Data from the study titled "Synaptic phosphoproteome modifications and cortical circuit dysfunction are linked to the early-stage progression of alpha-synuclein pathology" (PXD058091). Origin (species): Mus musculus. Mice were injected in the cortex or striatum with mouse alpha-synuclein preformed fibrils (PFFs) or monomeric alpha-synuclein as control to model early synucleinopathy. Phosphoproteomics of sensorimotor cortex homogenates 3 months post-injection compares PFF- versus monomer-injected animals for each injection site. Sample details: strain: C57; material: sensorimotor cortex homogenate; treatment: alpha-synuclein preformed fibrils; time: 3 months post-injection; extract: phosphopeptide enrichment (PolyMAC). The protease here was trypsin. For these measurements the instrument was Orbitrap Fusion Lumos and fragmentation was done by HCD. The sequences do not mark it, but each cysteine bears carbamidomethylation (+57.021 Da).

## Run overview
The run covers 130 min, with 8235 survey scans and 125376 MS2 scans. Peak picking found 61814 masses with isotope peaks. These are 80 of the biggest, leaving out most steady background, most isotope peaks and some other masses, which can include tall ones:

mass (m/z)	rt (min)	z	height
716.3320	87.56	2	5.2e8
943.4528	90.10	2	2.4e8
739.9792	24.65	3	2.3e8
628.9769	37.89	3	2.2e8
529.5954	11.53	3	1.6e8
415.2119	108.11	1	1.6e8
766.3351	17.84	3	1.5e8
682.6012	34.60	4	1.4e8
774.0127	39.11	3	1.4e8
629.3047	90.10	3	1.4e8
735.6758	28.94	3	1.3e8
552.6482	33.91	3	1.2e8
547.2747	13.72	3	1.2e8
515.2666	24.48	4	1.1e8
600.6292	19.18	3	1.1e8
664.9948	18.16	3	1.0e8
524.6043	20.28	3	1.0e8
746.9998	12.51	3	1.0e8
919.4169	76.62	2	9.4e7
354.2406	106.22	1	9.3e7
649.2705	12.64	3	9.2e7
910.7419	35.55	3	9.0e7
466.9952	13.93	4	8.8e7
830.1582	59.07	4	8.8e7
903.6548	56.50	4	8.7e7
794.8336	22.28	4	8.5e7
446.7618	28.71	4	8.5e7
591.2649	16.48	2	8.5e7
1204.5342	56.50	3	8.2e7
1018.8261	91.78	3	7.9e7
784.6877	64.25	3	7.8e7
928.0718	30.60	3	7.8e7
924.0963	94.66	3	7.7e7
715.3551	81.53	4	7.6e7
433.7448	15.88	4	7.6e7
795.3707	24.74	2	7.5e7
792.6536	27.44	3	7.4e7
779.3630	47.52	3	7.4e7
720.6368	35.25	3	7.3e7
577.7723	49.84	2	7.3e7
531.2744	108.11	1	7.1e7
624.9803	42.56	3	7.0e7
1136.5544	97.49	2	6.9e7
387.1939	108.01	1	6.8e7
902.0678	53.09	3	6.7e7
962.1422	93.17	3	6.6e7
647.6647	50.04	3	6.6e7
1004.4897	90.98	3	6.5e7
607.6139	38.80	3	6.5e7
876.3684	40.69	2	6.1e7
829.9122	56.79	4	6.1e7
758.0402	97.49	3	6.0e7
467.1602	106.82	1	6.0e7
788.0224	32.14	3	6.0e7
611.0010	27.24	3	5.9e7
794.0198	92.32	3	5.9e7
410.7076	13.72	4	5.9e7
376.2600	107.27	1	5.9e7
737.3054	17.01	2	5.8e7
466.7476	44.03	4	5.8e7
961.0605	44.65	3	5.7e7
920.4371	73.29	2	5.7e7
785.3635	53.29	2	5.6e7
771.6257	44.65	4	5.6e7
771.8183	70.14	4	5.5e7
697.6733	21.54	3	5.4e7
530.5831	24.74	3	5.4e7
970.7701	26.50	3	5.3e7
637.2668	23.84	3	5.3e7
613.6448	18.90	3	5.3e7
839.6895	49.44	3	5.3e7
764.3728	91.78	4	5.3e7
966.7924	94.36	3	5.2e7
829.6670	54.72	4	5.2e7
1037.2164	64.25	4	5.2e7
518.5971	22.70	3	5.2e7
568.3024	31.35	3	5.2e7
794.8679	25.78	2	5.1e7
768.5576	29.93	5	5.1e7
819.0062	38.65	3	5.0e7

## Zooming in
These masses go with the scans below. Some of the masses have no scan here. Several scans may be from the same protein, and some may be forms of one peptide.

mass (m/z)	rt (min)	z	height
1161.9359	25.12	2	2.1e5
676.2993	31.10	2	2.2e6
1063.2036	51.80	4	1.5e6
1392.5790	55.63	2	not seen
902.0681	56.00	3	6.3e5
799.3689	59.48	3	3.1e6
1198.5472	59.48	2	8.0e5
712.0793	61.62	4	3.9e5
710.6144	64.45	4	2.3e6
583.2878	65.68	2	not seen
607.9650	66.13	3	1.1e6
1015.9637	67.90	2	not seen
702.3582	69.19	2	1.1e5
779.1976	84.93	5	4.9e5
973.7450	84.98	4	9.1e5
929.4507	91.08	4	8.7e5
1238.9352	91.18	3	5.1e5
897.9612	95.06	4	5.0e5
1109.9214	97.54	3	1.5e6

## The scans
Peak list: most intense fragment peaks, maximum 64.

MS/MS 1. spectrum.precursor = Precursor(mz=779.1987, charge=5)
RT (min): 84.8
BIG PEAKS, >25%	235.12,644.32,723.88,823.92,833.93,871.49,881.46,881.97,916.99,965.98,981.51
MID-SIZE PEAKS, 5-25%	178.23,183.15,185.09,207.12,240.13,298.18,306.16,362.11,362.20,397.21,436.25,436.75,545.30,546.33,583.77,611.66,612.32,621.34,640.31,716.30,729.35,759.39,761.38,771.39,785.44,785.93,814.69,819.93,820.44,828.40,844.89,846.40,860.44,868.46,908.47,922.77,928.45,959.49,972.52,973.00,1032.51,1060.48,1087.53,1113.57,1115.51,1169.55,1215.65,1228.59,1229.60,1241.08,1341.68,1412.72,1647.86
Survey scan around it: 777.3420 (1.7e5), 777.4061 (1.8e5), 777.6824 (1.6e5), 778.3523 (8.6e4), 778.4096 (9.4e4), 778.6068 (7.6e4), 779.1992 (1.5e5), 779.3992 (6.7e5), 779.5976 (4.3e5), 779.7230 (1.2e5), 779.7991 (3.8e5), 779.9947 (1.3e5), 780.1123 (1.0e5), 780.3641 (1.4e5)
What each peak is: 362.20 -> y3 | 546.33 -> y5 | 871.49 -> y8 | 436.25 -> y8++ | 1215.65 -> y11 | 785.44 -> y15++ | 965.98 -> y18++ | 644.32 -> y18+++ | 621.34 -> b6 | 881.46 -> b16++ | 916.99 -> b17++ | 611.66 -> b17+++ | 981.51 -> b18++ | 819.93 -> y16-H3PO4++ | 868.46 -> y17-H3PO4++ | 185.09 -> b2-H2O | 298.18 -> b3-H2O | 908.47 -> b17-NH3++ | 972.52 -> b18-H2O++ | 973.00 -> b18-NH3++ | 207.12 -> int. PH-CO | 235.12 -> int. PH | 306.16 -> int. PHA | 362.11 -> int. PPS[+79.9663] | 881.97 -> b16++ M+1
ID: TTIPHALLTWRPTSGEAEPPS[+79.9663]PSAVSEKPLDAISQK - fairly confident, 85%

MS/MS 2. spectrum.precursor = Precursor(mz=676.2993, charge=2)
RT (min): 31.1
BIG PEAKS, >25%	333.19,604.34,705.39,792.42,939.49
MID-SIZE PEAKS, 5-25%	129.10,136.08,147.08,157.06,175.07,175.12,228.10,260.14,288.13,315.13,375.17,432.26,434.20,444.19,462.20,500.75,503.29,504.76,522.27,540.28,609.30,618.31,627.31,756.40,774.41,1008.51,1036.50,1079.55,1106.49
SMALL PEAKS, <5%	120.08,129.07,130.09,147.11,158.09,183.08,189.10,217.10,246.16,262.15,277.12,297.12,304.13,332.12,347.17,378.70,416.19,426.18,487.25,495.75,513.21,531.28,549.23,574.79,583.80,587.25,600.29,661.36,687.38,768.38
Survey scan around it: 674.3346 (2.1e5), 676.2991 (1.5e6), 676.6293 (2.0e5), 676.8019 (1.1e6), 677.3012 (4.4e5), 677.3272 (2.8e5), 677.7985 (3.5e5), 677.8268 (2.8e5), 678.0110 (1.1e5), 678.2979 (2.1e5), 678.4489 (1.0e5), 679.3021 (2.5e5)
What each peak is: 175.12 -> y1 | 246.16 -> y2 | 333.19 -> y3 | 432.26 -> y4 | 503.29 -> y5 | 604.34 -> y6 | 705.39 -> y7 | 792.42 -> y8 | 939.49 -> y9 | 1106.49 -> y10 | 175.07 -> b2 | 158.09 -> y1-NH3 | 687.38 -> y7-H2O | 774.41 -> y8-H2O | 1008.51 -> y10-H3PO4 | 504.76 -> y10-H3PO4++ | 1079.55 -> y11-H3PO4 | 540.28 -> y11-H3PO4++ | 583.80 -> y12-H3PO4++ | 157.06 -> b2-H2O | 228.10 -> b3-H2O | 315.13 -> b4-H3PO4 | 462.20 -> b5-H3PO4 | 549.23 -> b6-H3PO4 | 147.08 -> a2 | 627.31 -> parent-H3PO4++ | 120.08 -> immonium F
ID: SSAS[+79.9663]FSTTAVSAR - confident, 99%

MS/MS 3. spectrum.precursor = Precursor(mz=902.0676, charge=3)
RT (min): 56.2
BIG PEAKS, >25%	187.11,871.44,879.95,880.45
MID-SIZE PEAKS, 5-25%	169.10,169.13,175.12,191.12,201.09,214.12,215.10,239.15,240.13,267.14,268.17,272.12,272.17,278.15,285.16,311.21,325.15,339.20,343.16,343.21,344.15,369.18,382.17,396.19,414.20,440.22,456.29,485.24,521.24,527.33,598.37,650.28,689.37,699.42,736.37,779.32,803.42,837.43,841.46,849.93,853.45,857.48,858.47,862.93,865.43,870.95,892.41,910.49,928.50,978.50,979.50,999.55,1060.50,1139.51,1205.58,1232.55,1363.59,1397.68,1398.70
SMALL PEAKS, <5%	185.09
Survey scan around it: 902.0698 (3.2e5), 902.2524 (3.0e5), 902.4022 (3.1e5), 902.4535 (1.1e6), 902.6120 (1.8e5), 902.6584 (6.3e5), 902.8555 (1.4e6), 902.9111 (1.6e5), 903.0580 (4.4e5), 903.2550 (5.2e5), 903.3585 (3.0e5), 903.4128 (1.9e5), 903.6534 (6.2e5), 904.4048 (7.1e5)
What each peak is: 175.12 -> y1 | 343.21 -> y3 | 456.29 -> y4 | 527.33 -> y5 | 598.37 -> y6 | 699.42 -> y7 | 1397.68 -> y15 | 382.17 -> b3 | 1363.59 -> b13-H3PO4 | 191.12 -> a2
ID: AFYGS[+79.9663]EEDEAKGPGSEEAATAALPAR - tentative, 40%; else AFYGSEEDEAKGPGS[+79.9663]EEAATAALPAR - doubtful, 35%; else AFY[+79.9663]GSEEDEAKGPGSEEAATAALPAR - doubtful, 15%
Too few site-determining ions to place the modification firmly.

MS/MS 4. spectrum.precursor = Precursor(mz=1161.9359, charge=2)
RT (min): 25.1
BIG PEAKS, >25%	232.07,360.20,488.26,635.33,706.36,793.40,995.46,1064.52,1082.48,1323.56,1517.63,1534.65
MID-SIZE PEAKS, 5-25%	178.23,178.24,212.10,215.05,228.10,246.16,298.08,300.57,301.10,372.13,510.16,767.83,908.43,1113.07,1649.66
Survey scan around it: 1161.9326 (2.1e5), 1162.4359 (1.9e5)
What each peak is: 246.16 -> y2 | 360.20 -> y3 | 488.26 -> y4 | 635.33 -> y5 | 706.36 -> y6 | 793.40 -> y7 | 908.43 -> y8 | 995.46 -> y9 | 1082.48 -> y10 | 232.07 -> b2 | 1323.56 -> y13-H3PO4 | 1534.65 -> y15-H3PO4 | 767.83 -> y15-H3PO4++ | 1649.66 -> y16-H3PO4 | 301.10 -> b3-H2O | 372.13 -> b4-H2O | 212.10 -> int. PN
ID: ACSAGEDPNGS[+79.9663]DSSDSAFQNAR - confident, 98%

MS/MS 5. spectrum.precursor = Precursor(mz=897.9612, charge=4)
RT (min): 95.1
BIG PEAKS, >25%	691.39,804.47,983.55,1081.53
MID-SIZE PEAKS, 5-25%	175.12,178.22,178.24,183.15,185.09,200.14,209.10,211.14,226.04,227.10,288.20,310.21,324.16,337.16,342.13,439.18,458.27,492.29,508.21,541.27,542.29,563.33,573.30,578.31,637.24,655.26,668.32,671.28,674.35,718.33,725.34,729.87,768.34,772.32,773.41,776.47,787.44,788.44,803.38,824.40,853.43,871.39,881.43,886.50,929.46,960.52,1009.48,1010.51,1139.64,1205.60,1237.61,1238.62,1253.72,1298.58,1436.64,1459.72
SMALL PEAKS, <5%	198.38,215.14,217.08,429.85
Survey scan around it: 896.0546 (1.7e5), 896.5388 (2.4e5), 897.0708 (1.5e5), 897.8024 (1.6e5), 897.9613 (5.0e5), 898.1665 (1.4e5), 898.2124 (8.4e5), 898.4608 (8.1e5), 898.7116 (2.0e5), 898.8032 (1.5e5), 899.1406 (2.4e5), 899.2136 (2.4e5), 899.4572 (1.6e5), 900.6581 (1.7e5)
What each peak is: 175.12 -> y1 | 288.20 -> y2 | 671.28 -> y5 | 772.32 -> y6 | 871.39 -> y7 | 1081.53 -> y9 | 1237.61 -> y11 | 492.29 -> b4 | 563.33 -> b5 | 691.39 -> b6 | 804.47 -> b7 | 729.87 -> b13++ | 458.27 -> y4-H3PO4 | 573.30 -> y5-H3PO4 | 773.41 -> y7-H3PO4 | 886.50 -> y8-H3PO4 | 983.55 -> y9-H3PO4 | 1139.64 -> y11-H3PO4 | 960.52 -> y18-H3PO4++ | 674.35 -> b6-NH3 | 787.44 -> b7-NH3 | 776.47 -> a7 | 183.15 -> int. IP-CO | 209.10 -> int. HA | 211.14 -> int. IP | 215.14 -> int. IT | 217.08 -> int. SE | 227.10 -> int. PE | 310.21 -> int. VPI | 337.16 -> int. QHA | 342.13 -> int. PED | 439.18 -> int. PPED | 655.26 -> int. PPEDSE | 1238.62 -> y11 M+1
ID: LIQHAQIPPEDSEIITNMAHLGVPIVTDS[+79.9663]TLR - tentative, 50%; else LIQHAQIPPEDSEIITNMAHLGVPIVTDST[+79.9663]LR - tentative, 40%
Too few site-determining ions to place the modification firmly.

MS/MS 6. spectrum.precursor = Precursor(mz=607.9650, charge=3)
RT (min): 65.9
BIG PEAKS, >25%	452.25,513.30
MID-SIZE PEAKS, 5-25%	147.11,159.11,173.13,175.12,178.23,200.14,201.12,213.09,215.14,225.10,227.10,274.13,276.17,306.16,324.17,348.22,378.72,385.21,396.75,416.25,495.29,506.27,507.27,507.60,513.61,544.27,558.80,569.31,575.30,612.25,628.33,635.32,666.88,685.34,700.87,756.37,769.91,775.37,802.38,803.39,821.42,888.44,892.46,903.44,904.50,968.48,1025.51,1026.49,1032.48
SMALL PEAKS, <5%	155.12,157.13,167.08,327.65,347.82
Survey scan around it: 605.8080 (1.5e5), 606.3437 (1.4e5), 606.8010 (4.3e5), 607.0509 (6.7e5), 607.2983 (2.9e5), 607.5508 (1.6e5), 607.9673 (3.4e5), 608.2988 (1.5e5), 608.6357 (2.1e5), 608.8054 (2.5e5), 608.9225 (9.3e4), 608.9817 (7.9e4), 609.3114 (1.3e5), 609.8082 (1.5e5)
What each peak is: 147.11 -> y1 | 416.25 -> y4 | 513.30 -> y5 | 628.33 -> y6 | 378.72 -> y7++ | 452.25 -> y8++ | 324.17 -> b3 | 200.14 -> y2-H2O | 201.12 -> y2-NH3 | 495.29 -> y5-H2O | 544.27 -> y10-H3PO4++ | 700.87 -> y13-H3PO4++ | 306.16 -> b3-H2O | 506.27 -> b5-H2O | 821.42 -> b8-H3PO4 | 968.48 -> b9-H3PO4 | 159.11 -> a2 | 575.30 -> parent-H3PO4+++ | 213.09 -> int. DP | 225.10 -> int. HS | 276.17 -> int. FK
ID: SVHSLIS[+79.9663]DFKDPPTAK - fairly confident, 85%; else SVHS[+79.9663]LISDFKDPPTAK - doubtful, 10%
Too few site-determining ions to place the modification firmly.
Further peaks fit a co-eluting peptide: IAEFAFEYAR/2 at m/z 608.80, with 175.12 -> y1 | 685.34 -> y5 | 756.37 -> y6 | 903.44 -> y7 | 1032.48 -> y8

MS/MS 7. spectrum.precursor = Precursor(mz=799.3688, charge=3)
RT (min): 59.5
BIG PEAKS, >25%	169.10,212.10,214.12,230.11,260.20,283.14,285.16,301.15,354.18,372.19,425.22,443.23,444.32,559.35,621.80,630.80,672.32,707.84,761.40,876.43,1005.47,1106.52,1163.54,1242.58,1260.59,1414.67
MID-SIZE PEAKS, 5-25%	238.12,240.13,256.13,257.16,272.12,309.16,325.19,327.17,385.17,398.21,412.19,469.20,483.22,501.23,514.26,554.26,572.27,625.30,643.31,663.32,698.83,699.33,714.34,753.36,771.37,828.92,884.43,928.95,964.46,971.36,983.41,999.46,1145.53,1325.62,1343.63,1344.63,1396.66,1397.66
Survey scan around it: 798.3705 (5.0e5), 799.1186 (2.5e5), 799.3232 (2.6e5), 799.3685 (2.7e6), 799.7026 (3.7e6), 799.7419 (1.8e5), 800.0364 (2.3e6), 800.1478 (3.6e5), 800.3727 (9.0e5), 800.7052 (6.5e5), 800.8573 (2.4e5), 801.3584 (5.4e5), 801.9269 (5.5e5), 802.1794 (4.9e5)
What each peak is: 260.20 -> y2 | 444.32 -> y4 | 559.35 -> y5 | 761.40 -> y7 | 876.43 -> y8 | 1005.47 -> y9 | 1106.52 -> y10 | 1163.54 -> y11 | 1260.59 -> y12 | 630.80 -> y12++ | 214.12 -> b3 | 285.16 -> b4 | 372.19 -> b5 | 443.23 -> b6 | 514.26 -> b7 | 643.31 -> b8 | 714.34 -> b9 | 771.37 -> b10 | 1145.53 -> y11-H2O | 1242.58 -> y12-H2O | 621.80 -> y12-H2O++ | 1343.63 -> y13-H3PO4 | 672.32 -> y13-H3PO4++ | 1414.67 -> y14-H3PO4 | 707.84 -> y14-H3PO4++ | 354.18 -> b5-H2O | 425.22 -> b6-H2O | 625.30 -> b8-H2O | 753.36 -> b10-H2O | 257.16 -> a4 | 212.10 -> int. AAS-H2O | 230.11 -> int. AAS | 238.12 -> int. PGT-H2O | 256.13 -> int. PGT | 272.12 -> int. AAE | 301.15 -> int. AAAS | 385.17 -> int. PGTE | 1344.63 -> y13-H3PO4 M+1
ID: AAAASAAEAGIAT[+79.9663]PGTEDSDDALLK - confident, 99%

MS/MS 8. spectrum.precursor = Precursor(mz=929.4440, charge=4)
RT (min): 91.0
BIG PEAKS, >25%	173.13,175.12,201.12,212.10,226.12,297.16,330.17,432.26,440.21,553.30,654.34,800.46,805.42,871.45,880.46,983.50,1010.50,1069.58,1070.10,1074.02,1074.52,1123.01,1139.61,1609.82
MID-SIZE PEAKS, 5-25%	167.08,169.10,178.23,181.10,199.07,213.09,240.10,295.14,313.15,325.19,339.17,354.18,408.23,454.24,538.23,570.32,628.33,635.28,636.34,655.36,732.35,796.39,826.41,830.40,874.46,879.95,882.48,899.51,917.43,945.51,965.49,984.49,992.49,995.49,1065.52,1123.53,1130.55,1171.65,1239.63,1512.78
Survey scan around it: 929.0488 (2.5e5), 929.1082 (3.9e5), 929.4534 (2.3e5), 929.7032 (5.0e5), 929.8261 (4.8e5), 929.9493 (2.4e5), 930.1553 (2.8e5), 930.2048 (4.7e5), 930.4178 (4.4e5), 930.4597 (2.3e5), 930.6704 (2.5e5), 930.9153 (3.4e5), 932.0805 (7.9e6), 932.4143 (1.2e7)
What each peak is: 432.26 -> y3 | 800.46 -> y7 | 1171.65 -> y10 | 1609.82 -> y14 | 805.42 -> y14++ | 1123.01 -> y20++ | 201.12 -> b2 | 330.17 -> b3 | 654.34 -> b7 | 983.50 -> b10 | 1074.02 -> y20-H3PO4++ | 1130.55 -> y21-H3PO4++ | 636.34 -> b7-H2O | 965.49 -> b10-H2O | 173.13 -> a2 | 212.10 -> int. PGG | 297.16 -> int. PQA | 325.19 -> int. PGGI | 354.18 -> int. PQAG | 440.21 -> int. PGGID | 553.30 -> int. PGGIDI | 1074.52 -> y20-H3PO4++ M+1
ID: SIEPGGIDITLSSSLPQAGDS[+79.9663]PPEDNKEPGTLWVK - fairly confident, 90%

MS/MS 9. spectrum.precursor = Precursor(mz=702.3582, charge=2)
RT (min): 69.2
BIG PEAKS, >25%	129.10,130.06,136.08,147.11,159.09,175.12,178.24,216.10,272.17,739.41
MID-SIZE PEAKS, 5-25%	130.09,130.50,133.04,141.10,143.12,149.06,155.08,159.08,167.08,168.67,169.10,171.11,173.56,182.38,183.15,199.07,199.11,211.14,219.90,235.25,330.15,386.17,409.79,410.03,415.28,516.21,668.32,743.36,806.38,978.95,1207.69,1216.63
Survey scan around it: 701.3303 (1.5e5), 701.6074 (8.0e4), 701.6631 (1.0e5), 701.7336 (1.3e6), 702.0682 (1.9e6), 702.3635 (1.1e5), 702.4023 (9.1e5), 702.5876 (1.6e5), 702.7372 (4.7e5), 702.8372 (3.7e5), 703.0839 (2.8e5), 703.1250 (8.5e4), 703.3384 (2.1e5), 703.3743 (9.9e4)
What each peak is: none
ID: no confident match

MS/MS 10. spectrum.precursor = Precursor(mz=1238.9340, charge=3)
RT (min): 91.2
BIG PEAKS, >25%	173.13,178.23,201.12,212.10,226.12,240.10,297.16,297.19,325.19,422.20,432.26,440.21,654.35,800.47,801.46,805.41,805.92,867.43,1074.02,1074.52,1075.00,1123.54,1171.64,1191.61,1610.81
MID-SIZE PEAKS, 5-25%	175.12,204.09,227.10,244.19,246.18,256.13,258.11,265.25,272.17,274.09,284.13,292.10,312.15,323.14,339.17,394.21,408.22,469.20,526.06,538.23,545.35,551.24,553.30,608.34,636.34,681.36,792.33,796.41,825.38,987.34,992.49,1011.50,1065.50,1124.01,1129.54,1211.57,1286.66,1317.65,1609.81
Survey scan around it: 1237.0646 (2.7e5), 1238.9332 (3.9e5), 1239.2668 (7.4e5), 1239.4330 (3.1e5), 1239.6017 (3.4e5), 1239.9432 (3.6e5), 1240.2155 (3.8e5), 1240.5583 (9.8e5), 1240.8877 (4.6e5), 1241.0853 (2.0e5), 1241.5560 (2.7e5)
Same neutral mass as scan 8, in a different charge state and at about the same time. Recurring here: scan 8's b2, b7, y3, y7, y10, y14 and y14++.
What each peak is: 246.18 -> y2 | 432.26 -> y3 | 545.35 -> y4 | 800.47 -> y7 | 1171.64 -> y10 | 1286.66 -> y11 | 1609.81 -> y14 | 805.41 -> y14++ | 201.12 -> b2 | 654.35 -> b7 | 796.41 -> y14-H2O++ | 1065.50 -> y19-H2O++ | 1074.02 -> y20-H3PO4++ | 1317.65 -> y25-H3PO4++ | 312.15 -> b3-H2O | 636.34 -> b7-H2O | 173.13 -> a2 | 212.10 -> int. PGG | 284.13 -> int. EPG | 297.16 -> int. PQA | 325.19 -> int. PGGI | 440.21 -> int. PGGID | 469.20 -> int. PQAGD | 553.30 -> int. PGGIDI | 805.92 -> y14++ M+1 | 1074.52 -> y20-H3PO4++ M+1 | 1610.81 -> y14 M+1
ID: SIEPGGIDITLSSSLPQAGDS[+79.9663]PPEDNKEPGTLWVK - fairly confident, 85%

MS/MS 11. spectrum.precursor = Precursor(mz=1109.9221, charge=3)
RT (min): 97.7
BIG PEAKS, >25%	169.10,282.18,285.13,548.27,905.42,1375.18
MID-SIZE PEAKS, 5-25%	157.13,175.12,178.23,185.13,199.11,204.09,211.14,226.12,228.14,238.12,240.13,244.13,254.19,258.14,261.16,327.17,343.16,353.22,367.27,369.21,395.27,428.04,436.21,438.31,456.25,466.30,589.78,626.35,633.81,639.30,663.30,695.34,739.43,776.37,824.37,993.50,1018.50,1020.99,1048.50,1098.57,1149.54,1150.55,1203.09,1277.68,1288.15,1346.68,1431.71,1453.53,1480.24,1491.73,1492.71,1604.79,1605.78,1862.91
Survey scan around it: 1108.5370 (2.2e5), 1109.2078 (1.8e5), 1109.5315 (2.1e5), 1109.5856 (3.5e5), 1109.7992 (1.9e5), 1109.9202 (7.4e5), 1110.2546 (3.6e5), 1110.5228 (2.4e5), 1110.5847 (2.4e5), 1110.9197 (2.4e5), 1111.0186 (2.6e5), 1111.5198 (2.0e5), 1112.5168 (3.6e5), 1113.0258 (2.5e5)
What each peak is: 261.16 -> y2 | 548.27 -> y5 | 663.30 -> y6 | 776.37 -> y7 | 905.42 -> y8 | 1018.50 -> y9 | 1149.54 -> y10 | 1605.78 -> y14 | 1862.91 -> y16 | 1203.09 -> y21++ | 1288.15 -> y23++ | 1375.18 -> y25++ | 1431.71 -> y26++ | 185.13 -> b2 | 282.18 -> b3 | 353.22 -> b4 | 466.30 -> b5 | 244.13 -> y2-NH3 | 157.13 -> a2 | 254.19 -> a3 | 438.31 -> a5 | 169.10 -> int. AP | 240.13 -> int. APA | 258.14 -> int. EK | 395.27 -> int. PALI | 456.25 -> int. VVEQ
ID: IAPALISSGISVVEQEKLDN[+0.9840]LMLELDGTENK - fairly confident, 85%

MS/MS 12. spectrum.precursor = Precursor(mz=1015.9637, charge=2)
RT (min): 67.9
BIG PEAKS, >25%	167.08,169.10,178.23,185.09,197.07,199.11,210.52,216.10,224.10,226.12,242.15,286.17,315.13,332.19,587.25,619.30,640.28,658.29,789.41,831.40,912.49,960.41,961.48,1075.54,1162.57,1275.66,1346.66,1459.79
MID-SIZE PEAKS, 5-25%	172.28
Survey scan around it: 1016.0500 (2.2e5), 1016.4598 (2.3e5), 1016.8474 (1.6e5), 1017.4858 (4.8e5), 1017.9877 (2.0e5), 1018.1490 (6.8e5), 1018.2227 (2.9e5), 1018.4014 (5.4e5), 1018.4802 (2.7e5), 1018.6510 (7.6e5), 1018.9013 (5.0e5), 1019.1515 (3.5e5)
What each peak is: 332.19 -> y4 | 619.30 -> y7 | 789.41 -> y9 | 1075.54 -> y12 | 1162.57 -> y13 | 1275.66 -> y14 | 1459.79 -> y16 | 587.25 -> b6-H3PO4 | 658.29 -> b7-H3PO4 | 315.13 -> int. AEGG
ID: GSMES[+79.9663]LALSNATGLSAEGGAK - leaning, 70%; else GS[+79.9663]MESLALSNATGLSAEGGAK - doubtful, 20%
Too few site-determining ions to place the modification firmly.

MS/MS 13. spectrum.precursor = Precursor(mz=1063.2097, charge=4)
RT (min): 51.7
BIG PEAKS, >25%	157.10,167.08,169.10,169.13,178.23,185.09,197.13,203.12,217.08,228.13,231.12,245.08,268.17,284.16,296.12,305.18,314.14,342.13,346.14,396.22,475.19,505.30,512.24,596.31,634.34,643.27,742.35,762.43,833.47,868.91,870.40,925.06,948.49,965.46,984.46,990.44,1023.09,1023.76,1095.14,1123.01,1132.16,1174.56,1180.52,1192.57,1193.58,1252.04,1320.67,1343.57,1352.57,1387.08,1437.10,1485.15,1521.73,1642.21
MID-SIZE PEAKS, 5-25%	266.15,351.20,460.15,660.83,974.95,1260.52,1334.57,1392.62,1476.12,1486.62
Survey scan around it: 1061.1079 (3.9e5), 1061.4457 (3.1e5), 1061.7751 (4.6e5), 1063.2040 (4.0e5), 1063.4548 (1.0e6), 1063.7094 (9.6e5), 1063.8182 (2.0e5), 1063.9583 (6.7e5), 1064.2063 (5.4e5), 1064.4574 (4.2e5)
What each peak is: 305.18 -> y3 | 505.30 -> y5 | 634.34 -> y6 | 762.43 -> y7 | 833.47 -> y8 | 948.49 -> y9 | 1192.57 -> y11 | 1320.67 -> y12 | 660.83 -> y12++ | 868.91 -> y16++ | 1123.01 -> y20++ | 1180.52 -> y21++ | 1260.52 -> y22++ | 1352.57 -> y24++ | 1023.09 -> y27+++ | 231.12 -> b2 | 346.14 -> b3 | 475.19 -> b4 | 643.27 -> b6 | 742.35 -> b7 | 870.40 -> b8 | 1174.56 -> y11-H2O | 974.95 -> y18-H2O++ | 1252.04 -> y22-NH3++ | 1343.57 -> y24-H2O++ | 1387.08 -> y25-H3PO4++ | 1485.15 -> y27-H3PO4++ | 203.12 -> a2 | 157.10 -> int. PS-CO | 167.08 -> int. PS-H2O | 169.10 -> int. PA | 169.13 -> int. PV-CO | 185.09 -> int. PS | 197.13 -> int. PV | 217.08 -> int. SE | 228.13 -> int. VQ | 245.08 -> int. DE | 268.17 -> int. PAV | 296.12 -> int. PSE-H2O | 314.14 -> int. PSE | 342.13 -> int. DEP | 396.22 -> int. PAVQ | 460.15 -> int. PSCD
ID: VMDEPAVQPSEPVS[+79.9663]PSCDYDTETDEAKEDDAKESLSAK - leaning, 70%; else VMDEPAVQPSEPVSPS[+79.9663]CDYDTETDEAKEDDAKESLSAK - doubtful, 10%
Too few site-determining ions to place the modification firmly.

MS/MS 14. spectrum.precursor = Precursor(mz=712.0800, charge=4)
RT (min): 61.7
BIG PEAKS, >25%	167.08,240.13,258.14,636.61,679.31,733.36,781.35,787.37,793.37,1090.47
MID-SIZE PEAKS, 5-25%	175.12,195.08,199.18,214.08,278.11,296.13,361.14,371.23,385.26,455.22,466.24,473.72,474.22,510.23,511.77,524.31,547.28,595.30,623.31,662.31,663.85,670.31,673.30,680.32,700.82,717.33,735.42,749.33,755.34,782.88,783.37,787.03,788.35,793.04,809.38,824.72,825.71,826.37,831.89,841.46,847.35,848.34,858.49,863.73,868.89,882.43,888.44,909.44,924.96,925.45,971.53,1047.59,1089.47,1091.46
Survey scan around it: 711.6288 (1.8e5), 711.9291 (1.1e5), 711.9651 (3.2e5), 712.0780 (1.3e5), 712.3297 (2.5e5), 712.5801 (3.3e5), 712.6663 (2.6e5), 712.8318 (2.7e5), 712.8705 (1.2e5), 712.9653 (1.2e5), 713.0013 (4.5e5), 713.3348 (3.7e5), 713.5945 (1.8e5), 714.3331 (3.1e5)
What each peak is: 175.12 -> y1 | 466.24 -> y4 | 781.35 -> y7 | 909.44 -> y8 | 455.22 -> y8++ | 511.77 -> y9++ | 670.31 -> y12++ | 825.71 -> y23+++ | 258.14 -> b3 | 371.23 -> b4 | 240.13 -> b3-H2O | 788.35 -> b16-H2O++
ID: GSIILDSGHLS[+79.9663]TASSSDDLKGEEGSFR - doubtful, 25%; else GSIILDSGHLSTAS[+79.9663]SSDDLKGEEGSFR - doubtful, 15%; else GSIILDS[+79.9663]GHLSTASSSDDLKGEEGSFR - doubtful, 15%; else GSIILDSGHLST[+79.9663]ASSSDDLKGEEGSFR - doubtful, 15%
Too few site-determining ions to place the modification firmly.

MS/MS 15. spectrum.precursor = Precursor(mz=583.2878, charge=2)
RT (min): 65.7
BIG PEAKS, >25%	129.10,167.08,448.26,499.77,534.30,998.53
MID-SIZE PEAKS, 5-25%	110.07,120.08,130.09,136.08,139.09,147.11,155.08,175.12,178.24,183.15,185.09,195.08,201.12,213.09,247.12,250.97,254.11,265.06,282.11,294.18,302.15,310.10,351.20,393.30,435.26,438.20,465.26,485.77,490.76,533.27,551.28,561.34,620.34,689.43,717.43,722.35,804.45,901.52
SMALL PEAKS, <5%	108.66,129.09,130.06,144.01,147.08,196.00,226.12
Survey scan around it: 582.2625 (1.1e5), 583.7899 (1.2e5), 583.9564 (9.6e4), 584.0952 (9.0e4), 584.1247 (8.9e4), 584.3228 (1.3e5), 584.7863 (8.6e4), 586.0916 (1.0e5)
What each peak is: 147.11 -> y1 | 294.18 -> y2 | 351.20 -> y3 | 448.26 -> y4 | 561.34 -> y5 | 689.43 -> y6 | 804.45 -> y7 | 901.52 -> y8 | 265.06 -> b2 | 129.10 -> y1-H2O | 130.09 -> y1-NH3 | 485.77 -> y9-H3PO4++ | 167.08 -> b2-H3PO4 | 620.34 -> b6-H3PO4 | 534.30 -> parent-H3PO4++ | 155.08 -> int. PG | 185.09 -> int. PD-CO | 213.09 -> int. PD | 302.15 -> int. PGF | 120.08 -> immonium F
ID: PS[+79.9663]PDKLPGFK - confident, 99%

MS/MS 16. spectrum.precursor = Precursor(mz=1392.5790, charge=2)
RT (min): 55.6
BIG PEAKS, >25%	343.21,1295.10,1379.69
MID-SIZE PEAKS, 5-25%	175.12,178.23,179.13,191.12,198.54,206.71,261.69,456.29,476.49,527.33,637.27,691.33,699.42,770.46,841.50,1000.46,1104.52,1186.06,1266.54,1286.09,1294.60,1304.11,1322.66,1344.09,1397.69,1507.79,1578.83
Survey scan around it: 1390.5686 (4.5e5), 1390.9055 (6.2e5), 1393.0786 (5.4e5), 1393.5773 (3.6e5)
What each peak is: 175.12 -> y1 | 343.21 -> y3 | 456.29 -> y4 | 527.33 -> y5 | 699.42 -> y7 | 770.46 -> y8 | 841.50 -> y9 | 1379.69 -> y15-H3PO4 | 1507.79 -> y16-H3PO4 | 1578.83 -> y17-H3PO4 | 637.27 -> b6-H3PO4 | 1266.54 -> b12-H3PO4 | 191.12 -> a2
ID: AFYGS[+79.9663]EEDEAKGPGS[+79.9663]EEAATAALPAR - fairly confident, 90%

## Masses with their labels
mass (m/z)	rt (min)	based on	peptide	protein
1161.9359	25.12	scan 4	ACSAGEDPNGS[+79.9663]DSSDSAFQNAR	Prickle2
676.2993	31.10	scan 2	SSAS[+79.9663]FSTTAVSAR	Stxbp1
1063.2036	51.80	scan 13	VMDEPAVQPSEPVS[+79.9663]PSCDYDTETDEAKEDDAKESLSAK (site uncertain)	Dgkh
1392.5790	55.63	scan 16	AFYGS[+79.9663]EEDEAKGPGS[+79.9663]EEAATAALPAR	Ap3b2
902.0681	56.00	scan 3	AFYGS[+79.9663]EEDEAKGPGSEEAATAALPAR (site uncertain)	Ap3b2
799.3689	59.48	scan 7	AAAASAAEAGIAT[+79.9663]PGTEDSDDALLK	Psmd4
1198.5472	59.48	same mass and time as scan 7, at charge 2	AAAASAAEAGIAT[+79.9663]PGTEDSDDALLK	Psmd4
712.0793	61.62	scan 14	GSIILDSGHLS[+79.9663]TASSSDDLKGEEGSFR (only a guess)	Myo18a, if the peptide is right
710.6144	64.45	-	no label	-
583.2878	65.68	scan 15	PS[+79.9663]PDKLPGFK	Uba1
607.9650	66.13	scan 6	SVHSLIS[+79.9663]DFKDPPTAK (site uncertain)	Stxbp1
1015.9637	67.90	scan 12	GSMES[+79.9663]LALSNATGLSAEGGAK (site uncertain)	Prickle2
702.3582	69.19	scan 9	no label	-
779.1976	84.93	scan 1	TTIPHALLTWRPTSGEAEPPS[+79.9663]PSAVSEKPLDAISQK	Arfgef1
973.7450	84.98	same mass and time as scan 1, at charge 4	TTIPHALLTWRPTSGEAEPPS[+79.9663]PSAVSEKPLDAISQK	Arfgef1
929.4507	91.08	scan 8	SIEPGGIDITLSSSLPQAGDS[+79.9663]PPEDNKEPGTLWVK	Ncoa7
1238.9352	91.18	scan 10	SIEPGGIDITLSSSLPQAGDS[+79.9663]PPEDNKEPGTLWVK	Ncoa7
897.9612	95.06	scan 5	LIQHAQIPPEDSEIITNMAHLGVPIVTDS[+79.9663]TLR (site uncertain)	Stxbp1
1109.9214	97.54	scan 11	IAPALISSGISVVEQEKLDN[+0.9840]LMLELDGTENK	Eno2

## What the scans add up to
- Scans 2, 5 and 6: 3 peptides of Syntaxin-binding protein 1 (Stxbp1, O08599). These scans cover residues 83-98, 426-457 and 506-518 of its 594 residues.
- Scans 4 and 12: 2 peptides of Prickle-like protein 2 (Prickle2, Q80Y24). These scans cover residues 309-330 and 543-563 of its 845 residues.